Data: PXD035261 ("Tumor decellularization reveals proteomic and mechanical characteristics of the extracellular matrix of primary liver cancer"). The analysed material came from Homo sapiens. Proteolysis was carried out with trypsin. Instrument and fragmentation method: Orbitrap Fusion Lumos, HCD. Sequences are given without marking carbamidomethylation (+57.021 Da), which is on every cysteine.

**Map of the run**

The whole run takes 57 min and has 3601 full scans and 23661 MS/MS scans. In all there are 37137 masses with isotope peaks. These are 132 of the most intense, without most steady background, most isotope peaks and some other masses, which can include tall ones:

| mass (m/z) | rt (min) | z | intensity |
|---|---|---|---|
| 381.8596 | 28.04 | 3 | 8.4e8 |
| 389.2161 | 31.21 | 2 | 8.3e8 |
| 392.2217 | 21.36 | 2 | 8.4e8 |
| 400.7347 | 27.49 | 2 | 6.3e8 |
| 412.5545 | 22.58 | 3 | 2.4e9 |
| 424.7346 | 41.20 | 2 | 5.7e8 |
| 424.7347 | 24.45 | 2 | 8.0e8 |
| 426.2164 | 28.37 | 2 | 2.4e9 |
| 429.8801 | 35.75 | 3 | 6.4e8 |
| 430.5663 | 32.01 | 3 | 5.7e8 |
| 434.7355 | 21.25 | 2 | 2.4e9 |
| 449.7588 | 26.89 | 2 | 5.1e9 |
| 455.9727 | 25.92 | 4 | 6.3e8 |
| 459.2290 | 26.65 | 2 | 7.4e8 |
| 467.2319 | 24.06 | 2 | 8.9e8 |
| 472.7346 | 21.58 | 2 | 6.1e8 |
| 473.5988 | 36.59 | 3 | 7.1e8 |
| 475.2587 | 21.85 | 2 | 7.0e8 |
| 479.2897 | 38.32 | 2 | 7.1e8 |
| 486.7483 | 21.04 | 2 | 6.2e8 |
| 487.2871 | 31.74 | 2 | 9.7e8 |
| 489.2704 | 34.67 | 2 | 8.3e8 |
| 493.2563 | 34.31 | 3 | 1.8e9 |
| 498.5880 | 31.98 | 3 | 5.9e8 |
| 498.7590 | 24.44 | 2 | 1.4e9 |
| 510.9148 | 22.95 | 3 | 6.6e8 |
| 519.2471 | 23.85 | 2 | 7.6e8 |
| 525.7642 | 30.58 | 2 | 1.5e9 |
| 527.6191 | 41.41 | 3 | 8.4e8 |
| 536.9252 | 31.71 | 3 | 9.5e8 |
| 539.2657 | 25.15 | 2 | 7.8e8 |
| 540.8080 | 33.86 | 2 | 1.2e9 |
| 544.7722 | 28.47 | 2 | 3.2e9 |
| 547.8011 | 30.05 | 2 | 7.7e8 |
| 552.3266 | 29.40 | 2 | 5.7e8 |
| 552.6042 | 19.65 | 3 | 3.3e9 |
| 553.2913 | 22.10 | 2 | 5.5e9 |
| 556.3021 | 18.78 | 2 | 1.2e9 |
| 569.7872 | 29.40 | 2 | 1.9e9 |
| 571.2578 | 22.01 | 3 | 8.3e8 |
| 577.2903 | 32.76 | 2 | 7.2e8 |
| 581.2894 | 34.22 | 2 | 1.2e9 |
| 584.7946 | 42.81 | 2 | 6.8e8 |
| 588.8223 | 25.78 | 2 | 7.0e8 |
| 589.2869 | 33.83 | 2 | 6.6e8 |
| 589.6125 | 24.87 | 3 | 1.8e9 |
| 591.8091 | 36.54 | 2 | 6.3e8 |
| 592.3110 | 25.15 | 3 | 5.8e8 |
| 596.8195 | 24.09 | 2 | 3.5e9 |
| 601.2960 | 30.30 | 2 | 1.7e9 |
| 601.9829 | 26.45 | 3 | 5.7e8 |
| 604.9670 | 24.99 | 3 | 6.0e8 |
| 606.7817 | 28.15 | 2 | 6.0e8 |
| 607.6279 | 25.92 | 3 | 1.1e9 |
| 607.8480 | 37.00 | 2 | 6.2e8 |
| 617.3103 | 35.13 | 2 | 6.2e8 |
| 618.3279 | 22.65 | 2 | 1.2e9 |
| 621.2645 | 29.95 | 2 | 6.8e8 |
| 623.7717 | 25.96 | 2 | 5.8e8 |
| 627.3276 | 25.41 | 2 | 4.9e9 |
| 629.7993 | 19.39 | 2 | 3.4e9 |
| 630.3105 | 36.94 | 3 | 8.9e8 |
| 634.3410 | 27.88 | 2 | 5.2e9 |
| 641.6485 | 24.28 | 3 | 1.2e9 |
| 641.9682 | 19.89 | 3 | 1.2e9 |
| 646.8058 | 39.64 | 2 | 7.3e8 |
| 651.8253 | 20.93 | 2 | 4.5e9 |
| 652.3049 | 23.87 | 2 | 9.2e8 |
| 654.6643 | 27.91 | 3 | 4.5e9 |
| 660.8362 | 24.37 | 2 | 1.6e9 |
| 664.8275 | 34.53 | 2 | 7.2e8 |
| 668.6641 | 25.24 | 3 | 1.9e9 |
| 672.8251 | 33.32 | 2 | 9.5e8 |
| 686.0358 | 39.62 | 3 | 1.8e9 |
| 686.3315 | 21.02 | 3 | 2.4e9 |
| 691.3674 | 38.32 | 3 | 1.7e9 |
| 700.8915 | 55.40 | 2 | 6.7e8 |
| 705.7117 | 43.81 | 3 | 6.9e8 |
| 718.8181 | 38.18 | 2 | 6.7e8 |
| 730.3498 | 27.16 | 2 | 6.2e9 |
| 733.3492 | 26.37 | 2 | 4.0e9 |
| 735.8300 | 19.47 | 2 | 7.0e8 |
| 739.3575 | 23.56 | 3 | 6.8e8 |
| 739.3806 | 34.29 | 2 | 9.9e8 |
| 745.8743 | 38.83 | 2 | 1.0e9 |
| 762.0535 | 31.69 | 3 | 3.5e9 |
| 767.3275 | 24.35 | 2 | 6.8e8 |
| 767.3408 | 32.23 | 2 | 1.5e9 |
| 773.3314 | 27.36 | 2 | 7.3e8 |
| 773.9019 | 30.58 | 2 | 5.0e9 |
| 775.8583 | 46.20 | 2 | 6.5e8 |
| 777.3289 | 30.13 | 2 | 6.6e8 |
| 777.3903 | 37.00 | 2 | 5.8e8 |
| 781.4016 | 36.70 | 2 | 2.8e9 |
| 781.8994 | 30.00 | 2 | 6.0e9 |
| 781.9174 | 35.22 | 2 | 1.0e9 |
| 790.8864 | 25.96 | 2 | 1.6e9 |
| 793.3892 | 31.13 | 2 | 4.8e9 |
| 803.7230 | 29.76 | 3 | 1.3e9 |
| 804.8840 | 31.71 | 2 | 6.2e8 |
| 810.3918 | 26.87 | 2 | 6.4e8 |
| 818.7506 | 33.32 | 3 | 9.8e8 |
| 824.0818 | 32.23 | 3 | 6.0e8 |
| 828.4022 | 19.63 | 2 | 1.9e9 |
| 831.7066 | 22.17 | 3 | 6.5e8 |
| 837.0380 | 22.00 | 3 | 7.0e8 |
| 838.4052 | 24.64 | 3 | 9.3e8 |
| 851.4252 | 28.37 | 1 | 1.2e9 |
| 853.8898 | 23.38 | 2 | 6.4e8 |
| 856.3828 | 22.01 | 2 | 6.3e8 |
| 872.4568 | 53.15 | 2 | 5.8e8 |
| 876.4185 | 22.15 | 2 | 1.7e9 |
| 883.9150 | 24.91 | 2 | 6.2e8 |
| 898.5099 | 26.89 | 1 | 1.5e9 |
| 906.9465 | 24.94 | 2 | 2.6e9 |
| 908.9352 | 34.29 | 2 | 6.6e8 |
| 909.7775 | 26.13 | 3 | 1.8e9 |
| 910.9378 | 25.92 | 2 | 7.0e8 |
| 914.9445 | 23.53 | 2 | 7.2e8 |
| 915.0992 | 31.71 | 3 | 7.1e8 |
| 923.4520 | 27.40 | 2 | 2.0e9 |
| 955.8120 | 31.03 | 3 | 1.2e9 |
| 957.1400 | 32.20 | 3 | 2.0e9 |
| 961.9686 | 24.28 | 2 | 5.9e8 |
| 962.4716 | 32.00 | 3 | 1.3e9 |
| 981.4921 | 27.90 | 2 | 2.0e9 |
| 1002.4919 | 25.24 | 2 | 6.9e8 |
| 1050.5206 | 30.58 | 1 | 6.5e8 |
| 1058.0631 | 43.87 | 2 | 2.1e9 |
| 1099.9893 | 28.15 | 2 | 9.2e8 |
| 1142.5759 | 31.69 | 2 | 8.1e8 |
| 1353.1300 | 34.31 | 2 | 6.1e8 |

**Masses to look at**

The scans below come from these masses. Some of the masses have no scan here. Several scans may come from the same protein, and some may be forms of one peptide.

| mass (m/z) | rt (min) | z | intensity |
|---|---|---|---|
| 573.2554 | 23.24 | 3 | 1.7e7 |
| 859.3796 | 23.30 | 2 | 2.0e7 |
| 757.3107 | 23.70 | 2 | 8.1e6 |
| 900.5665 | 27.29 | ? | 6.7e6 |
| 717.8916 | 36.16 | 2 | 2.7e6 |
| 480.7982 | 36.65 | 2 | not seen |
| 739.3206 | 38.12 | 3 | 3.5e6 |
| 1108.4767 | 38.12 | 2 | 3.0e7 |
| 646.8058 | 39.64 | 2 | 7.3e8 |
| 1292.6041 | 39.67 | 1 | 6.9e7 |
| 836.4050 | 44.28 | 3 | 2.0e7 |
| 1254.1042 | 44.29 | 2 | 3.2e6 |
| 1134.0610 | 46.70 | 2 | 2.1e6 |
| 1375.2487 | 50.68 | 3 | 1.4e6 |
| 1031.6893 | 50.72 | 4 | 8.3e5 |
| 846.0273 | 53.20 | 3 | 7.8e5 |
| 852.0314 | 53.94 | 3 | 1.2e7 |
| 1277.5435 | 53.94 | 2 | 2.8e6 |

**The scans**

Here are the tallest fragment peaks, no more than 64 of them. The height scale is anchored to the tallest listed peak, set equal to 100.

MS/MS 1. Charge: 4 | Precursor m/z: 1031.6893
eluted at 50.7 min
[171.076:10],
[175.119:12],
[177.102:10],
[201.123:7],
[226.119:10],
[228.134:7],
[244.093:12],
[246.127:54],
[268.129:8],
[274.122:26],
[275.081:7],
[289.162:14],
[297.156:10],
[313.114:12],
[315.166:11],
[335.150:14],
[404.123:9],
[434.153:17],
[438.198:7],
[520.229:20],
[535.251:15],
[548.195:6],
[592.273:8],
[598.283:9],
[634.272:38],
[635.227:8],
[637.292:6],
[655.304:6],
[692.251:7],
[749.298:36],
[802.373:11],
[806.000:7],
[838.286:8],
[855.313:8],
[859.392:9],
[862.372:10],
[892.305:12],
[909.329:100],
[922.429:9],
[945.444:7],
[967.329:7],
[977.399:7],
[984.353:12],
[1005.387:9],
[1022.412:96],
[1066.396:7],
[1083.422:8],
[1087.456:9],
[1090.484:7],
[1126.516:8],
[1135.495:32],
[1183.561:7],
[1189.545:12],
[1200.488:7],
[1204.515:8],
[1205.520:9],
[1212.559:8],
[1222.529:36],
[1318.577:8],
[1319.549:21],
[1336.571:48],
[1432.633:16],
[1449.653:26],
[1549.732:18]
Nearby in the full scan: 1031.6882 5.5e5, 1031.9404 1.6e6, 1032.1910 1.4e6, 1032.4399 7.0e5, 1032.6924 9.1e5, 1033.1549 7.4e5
Candidate peptides:
* CICNSGYEVDSTGKNCVDINECVLNSLLCDNGQCR 99%
Peak labels:
| m/z | ion |
|---|---|
| 175.12 | y1+ |
| 201.12 | internal-SL |
| 228.13 | internal-IN |
| 244.09 | internal-NE |
| 246.13 | a2+ |
| 274.12 | b2+ |
| 275.08 | internal-CN |
| 297.16 | internal-LNS-H2O |
| 315.17 | internal-LNS |
| 335.15 | y2+ |
| 404.12 | internal-NEC |
| 434.15 | b3+ |
| 520.23 | y4+ |
| 548.20 | b4+ |
| 634.27 | y5+ |
| 635.23 | b5+ |
| 692.25 | b6+ |
| 749.30 | y6+ |
| 838.29 | b7-NH3+ |
| 855.31 | b7+ |
| 892.31 | y7-NH3+ |
| 909.33 | y7+ |
| 967.33 | b8-NH3+ |
| 984.35 | b8+ |
| 1005.39 | y8-NH3+ |
| 1022.41 | y8+ |
| 1066.40 | b9-NH3+ |
| 1083.42 | b9+ |
| 1090.48 | y18++ |
| 1135.50 | y9+ |
| 1204.52 | y10-H2O+ |
| 1205.52 | y10-H2O+ M+1 |
| 1222.53 | y10+ |
| 1319.55 | y11-NH3+ |
| 1336.57 | y11+ |
| 1432.63 | y12-NH3+ |
| 1449.65 | y12+ |

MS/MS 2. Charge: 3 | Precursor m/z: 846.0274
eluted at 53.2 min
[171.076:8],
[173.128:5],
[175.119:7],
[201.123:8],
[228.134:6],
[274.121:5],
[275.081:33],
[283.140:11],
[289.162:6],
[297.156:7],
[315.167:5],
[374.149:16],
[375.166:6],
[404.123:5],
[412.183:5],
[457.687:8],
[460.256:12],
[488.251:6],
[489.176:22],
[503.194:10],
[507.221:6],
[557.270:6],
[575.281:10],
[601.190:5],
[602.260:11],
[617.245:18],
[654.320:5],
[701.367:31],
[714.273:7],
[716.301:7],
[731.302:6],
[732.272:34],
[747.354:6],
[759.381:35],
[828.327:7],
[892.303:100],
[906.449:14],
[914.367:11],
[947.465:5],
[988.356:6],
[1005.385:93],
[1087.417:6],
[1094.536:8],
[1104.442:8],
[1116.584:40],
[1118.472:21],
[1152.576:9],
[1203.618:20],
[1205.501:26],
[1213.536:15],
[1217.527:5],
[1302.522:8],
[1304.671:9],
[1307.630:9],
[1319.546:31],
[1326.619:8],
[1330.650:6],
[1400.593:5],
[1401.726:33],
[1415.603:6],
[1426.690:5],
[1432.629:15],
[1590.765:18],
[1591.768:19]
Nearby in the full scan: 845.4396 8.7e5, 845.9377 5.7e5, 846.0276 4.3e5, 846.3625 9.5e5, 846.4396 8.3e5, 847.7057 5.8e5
Candidate peptides:
* NCVDINECVLNSLLCDNGQ[-17.0265]CR 50%
* NCVDINECVLNSLLCDN[-17.0265]GQCR 25%
Positional isomers that this scan does not fully resolve.
Peak labels (first sequence):
| m/z | ion |
|---|---|
| 173.13 | internal-SL-CO |
| 175.12 | y1+ |
| 201.12 | internal-SL |
| 228.13 | internal-IN |
| 274.12 | internal-LC |
| 275.08 | b2+ |
| 297.16 | internal-LNS-H2O |
| 315.17 | internal-LNS |
| 374.15 | b3+ |
| 404.12 | internal-NEC |
| 489.18 | b4+ |
| 503.19 | internal-NECV |
| 602.26 | b5+ |
| 617.25 | y5+ |
| 716.30 | b6+ |
| 732.27 | y6+ |
| 892.30 | y7+ |
| 988.36 | b8-NH3+ |
| 1087.42 | b9-NH3+ |
| 1104.44 | b9+ |
| 1118.47 | y9+ |
| 1205.50 | y10+ |
| 1217.53 | b10+ |
| 1302.52 | y11-NH3+ |
| 1319.55 | y11+ |
| 1400.59 | b12-H2O+ |
| 1415.60 | y12-NH3+ |
| 1432.63 | y12+ |

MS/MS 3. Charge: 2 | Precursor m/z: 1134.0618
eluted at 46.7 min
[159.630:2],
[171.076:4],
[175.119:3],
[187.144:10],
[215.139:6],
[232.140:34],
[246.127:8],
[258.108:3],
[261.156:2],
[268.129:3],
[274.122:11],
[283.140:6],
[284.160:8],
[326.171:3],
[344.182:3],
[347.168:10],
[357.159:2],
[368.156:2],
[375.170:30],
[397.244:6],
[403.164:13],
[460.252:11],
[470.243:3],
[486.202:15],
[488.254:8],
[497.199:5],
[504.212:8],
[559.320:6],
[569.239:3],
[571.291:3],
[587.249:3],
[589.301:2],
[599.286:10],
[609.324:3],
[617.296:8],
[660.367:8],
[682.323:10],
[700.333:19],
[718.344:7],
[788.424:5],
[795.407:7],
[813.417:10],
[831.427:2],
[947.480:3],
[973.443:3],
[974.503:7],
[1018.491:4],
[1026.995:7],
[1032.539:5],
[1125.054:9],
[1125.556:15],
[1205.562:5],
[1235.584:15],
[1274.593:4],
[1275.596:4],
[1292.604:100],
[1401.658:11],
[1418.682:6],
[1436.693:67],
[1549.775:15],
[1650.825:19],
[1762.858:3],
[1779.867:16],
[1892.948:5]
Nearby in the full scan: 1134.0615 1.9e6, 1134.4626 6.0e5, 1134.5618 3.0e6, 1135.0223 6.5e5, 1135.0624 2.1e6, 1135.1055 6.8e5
Candidate peptides: unassigned

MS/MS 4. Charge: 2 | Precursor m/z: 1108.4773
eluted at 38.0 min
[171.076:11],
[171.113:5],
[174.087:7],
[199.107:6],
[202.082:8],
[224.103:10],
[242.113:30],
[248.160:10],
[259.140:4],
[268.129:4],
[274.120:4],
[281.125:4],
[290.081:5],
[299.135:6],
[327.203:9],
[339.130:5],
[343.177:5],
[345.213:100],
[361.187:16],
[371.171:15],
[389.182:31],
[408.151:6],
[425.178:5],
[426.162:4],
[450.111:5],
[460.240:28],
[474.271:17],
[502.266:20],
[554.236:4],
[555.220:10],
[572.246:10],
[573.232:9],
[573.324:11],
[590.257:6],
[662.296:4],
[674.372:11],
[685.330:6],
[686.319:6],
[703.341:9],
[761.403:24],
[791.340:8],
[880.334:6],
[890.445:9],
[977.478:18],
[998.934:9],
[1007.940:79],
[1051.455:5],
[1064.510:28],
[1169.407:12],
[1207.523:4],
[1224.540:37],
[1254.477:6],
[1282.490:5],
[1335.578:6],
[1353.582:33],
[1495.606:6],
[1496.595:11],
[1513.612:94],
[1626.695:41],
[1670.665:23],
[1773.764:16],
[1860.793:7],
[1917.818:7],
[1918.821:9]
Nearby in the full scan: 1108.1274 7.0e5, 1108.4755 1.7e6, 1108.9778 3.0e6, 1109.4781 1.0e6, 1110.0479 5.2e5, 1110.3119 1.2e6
Candidate peptides:
* NSPGSFICECSSESTLDPTK 99%
Peak labels:
| m/z | ion |
|---|---|
| 171.11 | internal-PT-CO |
| 174.09 | a2+ |
| 199.11 | internal-PT |
| 202.08 | b2+ |
| 224.10 | internal-SPG-H2O |
| 242.11 | internal-SPG |
| 248.16 | y2+ |
| 274.12 | internal-IC |
| 281.13 | b3-H2O+ |
| 290.08 | internal-CE |
| 299.14 | b3+ |
| 327.20 | y3-H2O+ |
| 339.13 | b4-NH3+ |
| 345.21 | y3+ |
| 389.18 | internal-PGSF |
| 425.18 | b5-H2O+ |
| 426.16 | b5-NH3+ |
| 450.11 | internal-CEC |
| 460.24 | y4+ |
| 502.27 | internal-PGSFI |
| 572.25 | b6-H2O+ |
| 573.23 | b6-NH3+ |
| 573.32 | y5+ |
| 590.26 | b6+ |
| 662.30 | internal-PGSFIC |
| 674.37 | y6+ |
| 685.33 | b7-H2O+ |
| 686.32 | b7-NH3+ |
| 703.34 | b7+ |
| 761.40 | y7+ |
| 890.45 | y8+ |
| 977.48 | y9+ |
| 998.93 | y18-H2O++ |
| 1007.94 | y18++ |
| 1051.46 | y19++ |
| 1064.51 | y10+ |
| 1207.52 | y11-NH3+ |
| 1224.54 | y11+ |
| 1335.58 | y12-H2O+ |
| 1353.58 | y12+ |
| 1495.61 | y13-H2O+ |
| 1496.60 | y13-NH3+ |
| 1513.61 | y13+ |
| 1626.70 | y14+ |
| 1773.76 | y15+ |
| 1860.79 | y16+ |
| 1917.82 | y17+ |
| 1918.82 | y17+ M+1 |

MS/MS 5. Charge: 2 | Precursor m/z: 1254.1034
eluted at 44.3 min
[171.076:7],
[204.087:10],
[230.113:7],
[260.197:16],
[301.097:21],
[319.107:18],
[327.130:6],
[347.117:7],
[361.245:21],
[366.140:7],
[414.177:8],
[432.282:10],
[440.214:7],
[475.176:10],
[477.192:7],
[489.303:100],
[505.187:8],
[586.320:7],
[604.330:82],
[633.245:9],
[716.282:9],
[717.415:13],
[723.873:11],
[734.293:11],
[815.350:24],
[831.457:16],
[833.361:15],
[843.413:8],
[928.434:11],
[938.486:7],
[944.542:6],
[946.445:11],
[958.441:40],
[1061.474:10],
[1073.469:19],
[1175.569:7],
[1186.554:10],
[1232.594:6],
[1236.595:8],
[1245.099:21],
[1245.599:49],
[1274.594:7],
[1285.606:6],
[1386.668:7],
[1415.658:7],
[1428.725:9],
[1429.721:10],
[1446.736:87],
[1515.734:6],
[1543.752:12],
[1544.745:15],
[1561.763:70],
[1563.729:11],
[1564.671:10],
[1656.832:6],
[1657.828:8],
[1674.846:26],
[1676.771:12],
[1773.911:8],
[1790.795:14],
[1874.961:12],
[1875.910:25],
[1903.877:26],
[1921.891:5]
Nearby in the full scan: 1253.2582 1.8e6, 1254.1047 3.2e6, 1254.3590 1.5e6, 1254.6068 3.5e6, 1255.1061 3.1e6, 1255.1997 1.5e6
Candidate peptides:
* GTCWQTVIDGRCEININ[+0.9840]GATLK 99%
Peak labels:
| m/z | ion |
|---|---|
| 230.11 | internal-QT |
| 260.20 | y2+ |
| 301.10 | b3-H2O+ |
| 319.11 | b3+ |
| 347.12 | internal-CW |
| 361.25 | y3+ |
| 432.28 | y4+ |
| 475.18 | internal-CWQ |
| 477.19 | a4+ |
| 489.30 | y5+ |
| 505.19 | b4+ |
| 586.32 | y6-H2O+ |
| 604.33 | y6+ |
| 633.25 | b5+ |
| 716.28 | b6-H2O+ |
| 717.42 | y7+ |
| 723.87 | y13++ |
| 734.29 | b6+ |
| 815.35 | b7-H2O+ |
| 831.46 | y8+ |
| 833.36 | b7+ |
| 928.43 | b8-H2O+ |
| 944.54 | y9+ |
| 946.45 | b8+ |
| 1061.47 | b9+ |
| 1245.10 | prec-H2O++ |
| 1245.60 | prec-NH3++ |
| 1274.59 | b11+ |
| 1428.73 | y13-H2O+ |
| 1429.72 | y13-NH3+ |
| 1446.74 | y13+ |
| 1543.75 | y14-H2O+ |
| 1544.75 | y14-NH3+ |
| 1561.76 | y14+ |
| 1656.83 | y15-H2O+ |
| 1657.83 | y15-NH3+ |
| 1674.85 | y15+ |
| 1773.91 | y16+ |
| 1790.80 | b15+ |
| 1874.96 | y17+ |
| 1903.88 | b16+ |

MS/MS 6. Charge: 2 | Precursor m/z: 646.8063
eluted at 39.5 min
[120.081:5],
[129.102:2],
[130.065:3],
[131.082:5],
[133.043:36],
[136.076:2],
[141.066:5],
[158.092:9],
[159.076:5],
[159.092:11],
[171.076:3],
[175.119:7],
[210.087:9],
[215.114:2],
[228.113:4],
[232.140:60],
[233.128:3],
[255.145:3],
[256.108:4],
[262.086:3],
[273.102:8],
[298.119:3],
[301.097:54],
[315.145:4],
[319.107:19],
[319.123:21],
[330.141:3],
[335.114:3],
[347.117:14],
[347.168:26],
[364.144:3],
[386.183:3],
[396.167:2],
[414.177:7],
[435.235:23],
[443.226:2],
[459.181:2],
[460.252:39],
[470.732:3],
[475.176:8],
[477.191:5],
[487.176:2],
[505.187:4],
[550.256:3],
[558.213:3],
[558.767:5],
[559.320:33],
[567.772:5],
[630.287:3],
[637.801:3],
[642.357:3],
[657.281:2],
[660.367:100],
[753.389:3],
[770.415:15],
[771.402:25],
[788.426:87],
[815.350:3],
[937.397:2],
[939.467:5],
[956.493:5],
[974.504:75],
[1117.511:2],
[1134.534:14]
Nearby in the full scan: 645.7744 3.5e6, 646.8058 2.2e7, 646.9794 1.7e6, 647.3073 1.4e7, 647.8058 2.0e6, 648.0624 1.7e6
Against scan 5, the neutral mass is about 1214.59 Da lighter. Recurring here: that scan's b3+ and b4+. Moved by the same mass: that scan's y13+ to 232.14 (y2+ here), y14+ to 347.17 (y3+ here), y15+ to 460.25 (y4+ here), y16+ to 559.32 (y5+ here), y17+ to 660.37 (y6+ here).
Candidate peptides:
* GTCWQTVIDGR 99%
Peak labels:
| m/z | ion |
|---|---|
| 131.08 | a2+ |
| 133.04 | imm. C(cam) |
| 141.07 | b2-H2O+ |
| 158.09 | y1-NH3+ |
| 159.08 | b2+ |
| 159.09 | imm. W |
| 175.12 | y1+ |
| 215.11 | y2-NH3+ |
| 232.14 | y2+ |
| 262.09 | internal-TC |
| 301.10 | b3-H2O+ |
| 315.15 | internal-WQ |
| 319.11 | b3+ |
| 319.12 | internal-CW-CO |
| 330.14 | y3-NH3+ |
| 347.12 | internal-CW |
| 347.17 | y3+ |
| 443.23 | y4-NH3+ |
| 460.25 | y4+ |
| 475.18 | internal-CWQ |
| 477.19 | a4+ |
| 487.18 | b4-H2O+ |
| 505.19 | b4+ |
| 558.77 | y9-H2O++ |
| 559.32 | y5+ |
| 567.77 | y9++ |
| 637.80 | prec-H2O++ |
| 642.36 | y6-H2O+ |
| 660.37 | y6+ |
| 770.42 | y7-H2O+ |
| 771.40 | y7-NH3+ |
| 788.43 | y7+ |
| 815.35 | b7-H2O+ |
| 956.49 | y8-H2O+ |
| 974.50 | y8+ |
| 1117.51 | y9-NH3+ |
| 1134.53 | y9+ |

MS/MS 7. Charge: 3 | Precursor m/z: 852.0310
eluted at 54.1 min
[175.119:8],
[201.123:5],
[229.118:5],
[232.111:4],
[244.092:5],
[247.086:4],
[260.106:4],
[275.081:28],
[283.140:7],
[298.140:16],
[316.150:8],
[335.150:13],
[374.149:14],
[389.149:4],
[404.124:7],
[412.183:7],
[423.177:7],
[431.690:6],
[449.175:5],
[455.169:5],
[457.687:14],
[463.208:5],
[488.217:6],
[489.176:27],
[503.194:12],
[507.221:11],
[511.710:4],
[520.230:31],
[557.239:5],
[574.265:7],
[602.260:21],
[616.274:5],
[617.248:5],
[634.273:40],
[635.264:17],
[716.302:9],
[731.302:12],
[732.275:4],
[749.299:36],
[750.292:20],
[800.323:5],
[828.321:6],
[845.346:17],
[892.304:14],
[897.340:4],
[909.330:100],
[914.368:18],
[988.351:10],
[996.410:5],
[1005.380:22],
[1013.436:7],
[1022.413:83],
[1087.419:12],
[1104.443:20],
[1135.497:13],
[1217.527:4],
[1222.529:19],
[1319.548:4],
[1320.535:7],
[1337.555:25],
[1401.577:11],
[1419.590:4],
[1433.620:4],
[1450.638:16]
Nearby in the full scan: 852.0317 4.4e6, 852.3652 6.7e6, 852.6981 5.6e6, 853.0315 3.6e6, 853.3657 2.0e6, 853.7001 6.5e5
Against scan 1, this peptide measures about 1569.66 Da lighter. Shared peaks include that scan's y2+, y4+, y5+, y6+, y7+, y8+, y9+ and y10+.
Candidate peptides:
* NCVDINECVLN[+0.9840]SLLCDNGQCR 99%
Peak labels:
| m/z | ion |
|---|---|
| 175.12 | y1+ |
| 201.12 | internal-SL |
| 229.12 | internal-DI |
| 232.11 | internal-CV-CO |
| 244.09 | internal-NE |
| 247.09 | a2+ |
| 260.11 | internal-CV |
| 275.08 | b2+ |
| 298.14 | internal-LN[+0.9840]S-H2O |
| 316.15 | internal-LN[+0.9840]S |
| 335.15 | y2+ |
| 374.15 | b3+ |
| 389.15 | internal-ECV |
| 404.12 | internal-NEC |
| 455.17 | y7++ |
| 463.21 | y3+ |
| 488.22 | internal-CVDI |
| 489.18 | b4+ |
| 503.19 | internal-NECV |
| 511.71 | y8++ |
| 520.23 | y4+ |
| 574.27 | a5+ |
| 602.26 | b5+ |
| 617.25 | y5-NH3+ |
| 634.27 | y5+ |
| 716.30 | b6+ |
| 732.28 | y6-NH3+ |
| 749.30 | y6+ |
| 828.32 | b7-NH3+ |
| 845.35 | b7+ |
| 892.30 | y7-NH3+ |
| 909.33 | y7+ |
| 988.35 | b8-NH3+ |
| 1005.38 | b8+ |
| 1022.41 | y8+ |
| 1087.42 | b9-NH3+ |
| 1104.44 | b9+ |
| 1135.50 | y9+ |
| 1217.53 | b10+ |
| 1222.53 | y10+ |
| 1319.55 | y11-H2O+ |
| 1320.54 | y11-NH3+ |
| 1337.56 | y11+ |
| 1401.58 | b12-H2O+ |
| 1419.59 | b12+ |
| 1433.62 | y12-NH3+ |
| 1450.64 | y12+ |

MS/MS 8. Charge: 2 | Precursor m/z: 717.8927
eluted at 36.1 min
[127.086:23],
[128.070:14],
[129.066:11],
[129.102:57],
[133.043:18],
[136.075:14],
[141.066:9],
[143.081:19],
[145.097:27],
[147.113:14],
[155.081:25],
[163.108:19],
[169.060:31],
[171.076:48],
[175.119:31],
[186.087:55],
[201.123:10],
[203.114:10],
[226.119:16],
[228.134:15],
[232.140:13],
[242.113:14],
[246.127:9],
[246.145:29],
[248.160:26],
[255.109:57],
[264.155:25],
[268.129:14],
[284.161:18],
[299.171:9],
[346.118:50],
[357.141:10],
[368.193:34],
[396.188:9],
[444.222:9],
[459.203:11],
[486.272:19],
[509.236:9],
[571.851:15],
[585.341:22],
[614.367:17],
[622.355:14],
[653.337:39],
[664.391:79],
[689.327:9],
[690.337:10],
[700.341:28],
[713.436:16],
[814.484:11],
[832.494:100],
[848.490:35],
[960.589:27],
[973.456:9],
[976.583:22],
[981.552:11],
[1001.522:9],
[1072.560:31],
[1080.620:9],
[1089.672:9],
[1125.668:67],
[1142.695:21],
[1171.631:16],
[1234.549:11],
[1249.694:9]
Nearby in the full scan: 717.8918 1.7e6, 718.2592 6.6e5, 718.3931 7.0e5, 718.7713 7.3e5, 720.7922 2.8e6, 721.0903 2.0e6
Candidate peptides: not identified

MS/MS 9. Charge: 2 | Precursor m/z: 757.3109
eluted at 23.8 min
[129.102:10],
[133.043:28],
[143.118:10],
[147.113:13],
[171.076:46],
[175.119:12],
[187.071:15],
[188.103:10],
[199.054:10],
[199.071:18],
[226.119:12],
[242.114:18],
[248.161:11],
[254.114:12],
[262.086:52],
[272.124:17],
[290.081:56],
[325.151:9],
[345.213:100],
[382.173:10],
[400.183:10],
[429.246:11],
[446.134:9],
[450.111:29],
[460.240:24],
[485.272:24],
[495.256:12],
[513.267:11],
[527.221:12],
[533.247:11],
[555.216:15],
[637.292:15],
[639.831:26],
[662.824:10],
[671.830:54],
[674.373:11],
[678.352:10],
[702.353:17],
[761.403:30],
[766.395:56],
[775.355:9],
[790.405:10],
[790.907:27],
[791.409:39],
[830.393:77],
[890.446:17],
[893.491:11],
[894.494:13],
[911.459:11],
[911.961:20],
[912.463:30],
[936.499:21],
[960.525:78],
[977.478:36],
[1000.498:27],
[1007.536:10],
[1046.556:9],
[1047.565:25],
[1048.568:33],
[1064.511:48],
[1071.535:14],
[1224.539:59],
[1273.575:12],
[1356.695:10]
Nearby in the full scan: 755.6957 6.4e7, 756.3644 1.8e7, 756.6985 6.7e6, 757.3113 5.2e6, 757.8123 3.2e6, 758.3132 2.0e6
Against scan 4, this peptide measures about 702.33 Da lighter. Recurring here: scan 4's y3+, y4+, y6+, y7+, y8+, y9+, y10+ and y11+.
Candidate peptides:
* CECSSESTLDPTK 99%
Peak labels:
| m/z | ion |
|---|---|
| 129.10 | y1-H2O+ |
| 133.04 | a1+ |
| 147.11 | y1+ |
| 248.16 | y2+ |
| 262.09 | a2+ |
| 290.08 | b2+ |
| 345.21 | y3+ |
| 450.11 | b3+ |
| 460.24 | y4+ |
| 674.37 | y6+ |
| 761.40 | y7+ |
| 890.45 | y8+ |
| 977.48 | y9+ |
| 1064.51 | y10+ |
| 1224.54 | y11+ |

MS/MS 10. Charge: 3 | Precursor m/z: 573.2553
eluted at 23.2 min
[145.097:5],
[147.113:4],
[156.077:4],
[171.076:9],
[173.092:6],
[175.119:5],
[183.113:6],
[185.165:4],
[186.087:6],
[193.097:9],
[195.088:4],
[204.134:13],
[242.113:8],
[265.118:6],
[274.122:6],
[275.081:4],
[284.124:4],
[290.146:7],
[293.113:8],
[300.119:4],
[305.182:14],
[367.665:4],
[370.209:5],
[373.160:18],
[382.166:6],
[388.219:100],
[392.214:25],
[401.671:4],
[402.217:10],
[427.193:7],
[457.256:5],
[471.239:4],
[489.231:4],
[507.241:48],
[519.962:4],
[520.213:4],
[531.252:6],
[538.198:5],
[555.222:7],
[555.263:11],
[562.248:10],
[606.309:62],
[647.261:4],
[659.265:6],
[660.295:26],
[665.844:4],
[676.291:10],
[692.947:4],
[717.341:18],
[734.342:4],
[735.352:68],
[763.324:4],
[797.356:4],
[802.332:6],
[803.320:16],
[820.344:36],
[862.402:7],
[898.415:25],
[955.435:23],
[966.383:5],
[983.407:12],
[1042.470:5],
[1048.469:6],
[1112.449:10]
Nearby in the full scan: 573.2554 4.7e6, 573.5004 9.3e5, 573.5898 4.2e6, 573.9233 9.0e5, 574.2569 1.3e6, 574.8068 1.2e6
Candidate peptides:
* KCICNSGYEVDSTGK 99%
Peak labels:
| m/z | ion |
|---|---|
| 147.11 | y1+ |
| 193.10 | b3-NH3++ |
| 204.13 | y2+ |
| 265.12 | internal-YE-CO |
| 274.12 | internal-CI |
| 275.08 | internal-CN |
| 293.11 | internal-YE |
| 305.18 | y3+ |
| 373.16 | b6-H2O++ |
| 382.17 | b6++ |
| 392.21 | y4+ |
| 401.67 | b7-H2O++ |
| 402.22 | b3+ |
| 489.23 | y5-H2O+ |
| 507.24 | y5+ |
| 562.25 | b4+ |
| 606.31 | y6+ |
| 659.27 | b5-NH3+ |
| 676.29 | b5+ |
| 717.34 | y7-H2O+ |
| 735.35 | y7+ |
| 763.32 | b6+ |
| 802.33 | b7-H2O+ |
| 803.32 | b7-NH3+ |
| 820.34 | b7+ |
| 898.42 | y8+ |
| 955.44 | y9+ |
| 966.38 | b8-NH3+ |
| 983.41 | b8+ |
| 1042.47 | y10+ |
| 1112.45 | b9+ |

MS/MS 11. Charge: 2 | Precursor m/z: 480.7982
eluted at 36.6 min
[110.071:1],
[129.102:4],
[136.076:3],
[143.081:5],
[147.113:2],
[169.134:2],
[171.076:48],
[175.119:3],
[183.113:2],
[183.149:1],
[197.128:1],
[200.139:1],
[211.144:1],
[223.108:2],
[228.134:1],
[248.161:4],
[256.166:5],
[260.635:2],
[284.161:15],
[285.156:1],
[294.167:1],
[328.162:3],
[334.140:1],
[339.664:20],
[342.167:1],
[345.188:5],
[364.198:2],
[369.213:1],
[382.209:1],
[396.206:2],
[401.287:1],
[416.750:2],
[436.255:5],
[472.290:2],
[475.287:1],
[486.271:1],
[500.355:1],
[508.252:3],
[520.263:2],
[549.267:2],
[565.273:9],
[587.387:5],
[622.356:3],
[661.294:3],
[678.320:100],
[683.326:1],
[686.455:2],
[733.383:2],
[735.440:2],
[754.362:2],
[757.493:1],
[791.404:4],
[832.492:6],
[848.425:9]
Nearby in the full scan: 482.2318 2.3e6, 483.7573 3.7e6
Candidate peptides:
* KPLFGAVTK 90%
Peak labels:
| m/z | ion |
|---|---|
| 129.10 | y1-H2O+ |
| 147.11 | y1+ |
| 248.16 | y2+ |
| 416.75 | y8++ |
| 475.29 | y5+ |
| 622.36 | y6+ |
| 735.44 | y7+ |
| 832.49 | y8+ |

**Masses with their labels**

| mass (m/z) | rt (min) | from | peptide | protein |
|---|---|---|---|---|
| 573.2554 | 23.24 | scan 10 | KCICNSGYEVDSTGK | FBN1 |
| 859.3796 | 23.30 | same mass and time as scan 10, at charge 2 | KCICNSGYEVDSTGK | FBN1 |
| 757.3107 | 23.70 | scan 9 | CECSSESTLDPTK | FBN1 |
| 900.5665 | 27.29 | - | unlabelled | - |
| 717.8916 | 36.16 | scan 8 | unlabelled | - |
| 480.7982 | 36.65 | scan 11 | KPLFGAVTK | FBN1 |
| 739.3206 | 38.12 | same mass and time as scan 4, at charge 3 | NSPGSFICECSSESTLDPTK | FBN1 |
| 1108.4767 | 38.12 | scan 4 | NSPGSFICECSSESTLDPTK | FBN1 |
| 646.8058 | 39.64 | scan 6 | GTCWQTVIDGR | FBN1 |
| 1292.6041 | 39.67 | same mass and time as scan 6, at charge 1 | GTCWQTVIDGR | FBN1 |
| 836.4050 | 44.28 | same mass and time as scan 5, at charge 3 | GTCWQTVIDGRCEININ[+0.9840]GATLK | FBN1 |
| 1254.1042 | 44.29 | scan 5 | GTCWQTVIDGRCEININ[+0.9840]GATLK | FBN1 |
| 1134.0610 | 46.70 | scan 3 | unlabelled | - |
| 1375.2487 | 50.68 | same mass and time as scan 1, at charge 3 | CICNSGYEVDSTGKNCVDINECVLNSLLCDNGQCR | FBN1 |
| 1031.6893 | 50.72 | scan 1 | CICNSGYEVDSTGKNCVDINECVLNSLLCDNGQCR | FBN1 |
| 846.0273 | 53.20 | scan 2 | NCVDINECVLNSLLCDNGQ[-17.0265]CR (only a guess) | FBN1, if the peptide is right |
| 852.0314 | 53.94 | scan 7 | NCVDINECVLN[+0.9840]SLLCDNGQCR | FBN1 |
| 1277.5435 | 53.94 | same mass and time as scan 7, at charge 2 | NCVDINECVLN[+0.9840]SLLCDNGQCR | FBN1 |

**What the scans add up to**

- Scans 1, 4, 5, 6, 7, 9, 10 and 11: 8 peptides of Fibrillin-1 (FBN1, P35555). These scans cover residues 672-680, 747-782, 823-842 and 851-872 of its 2871 residues. Scan 2 may belong here too.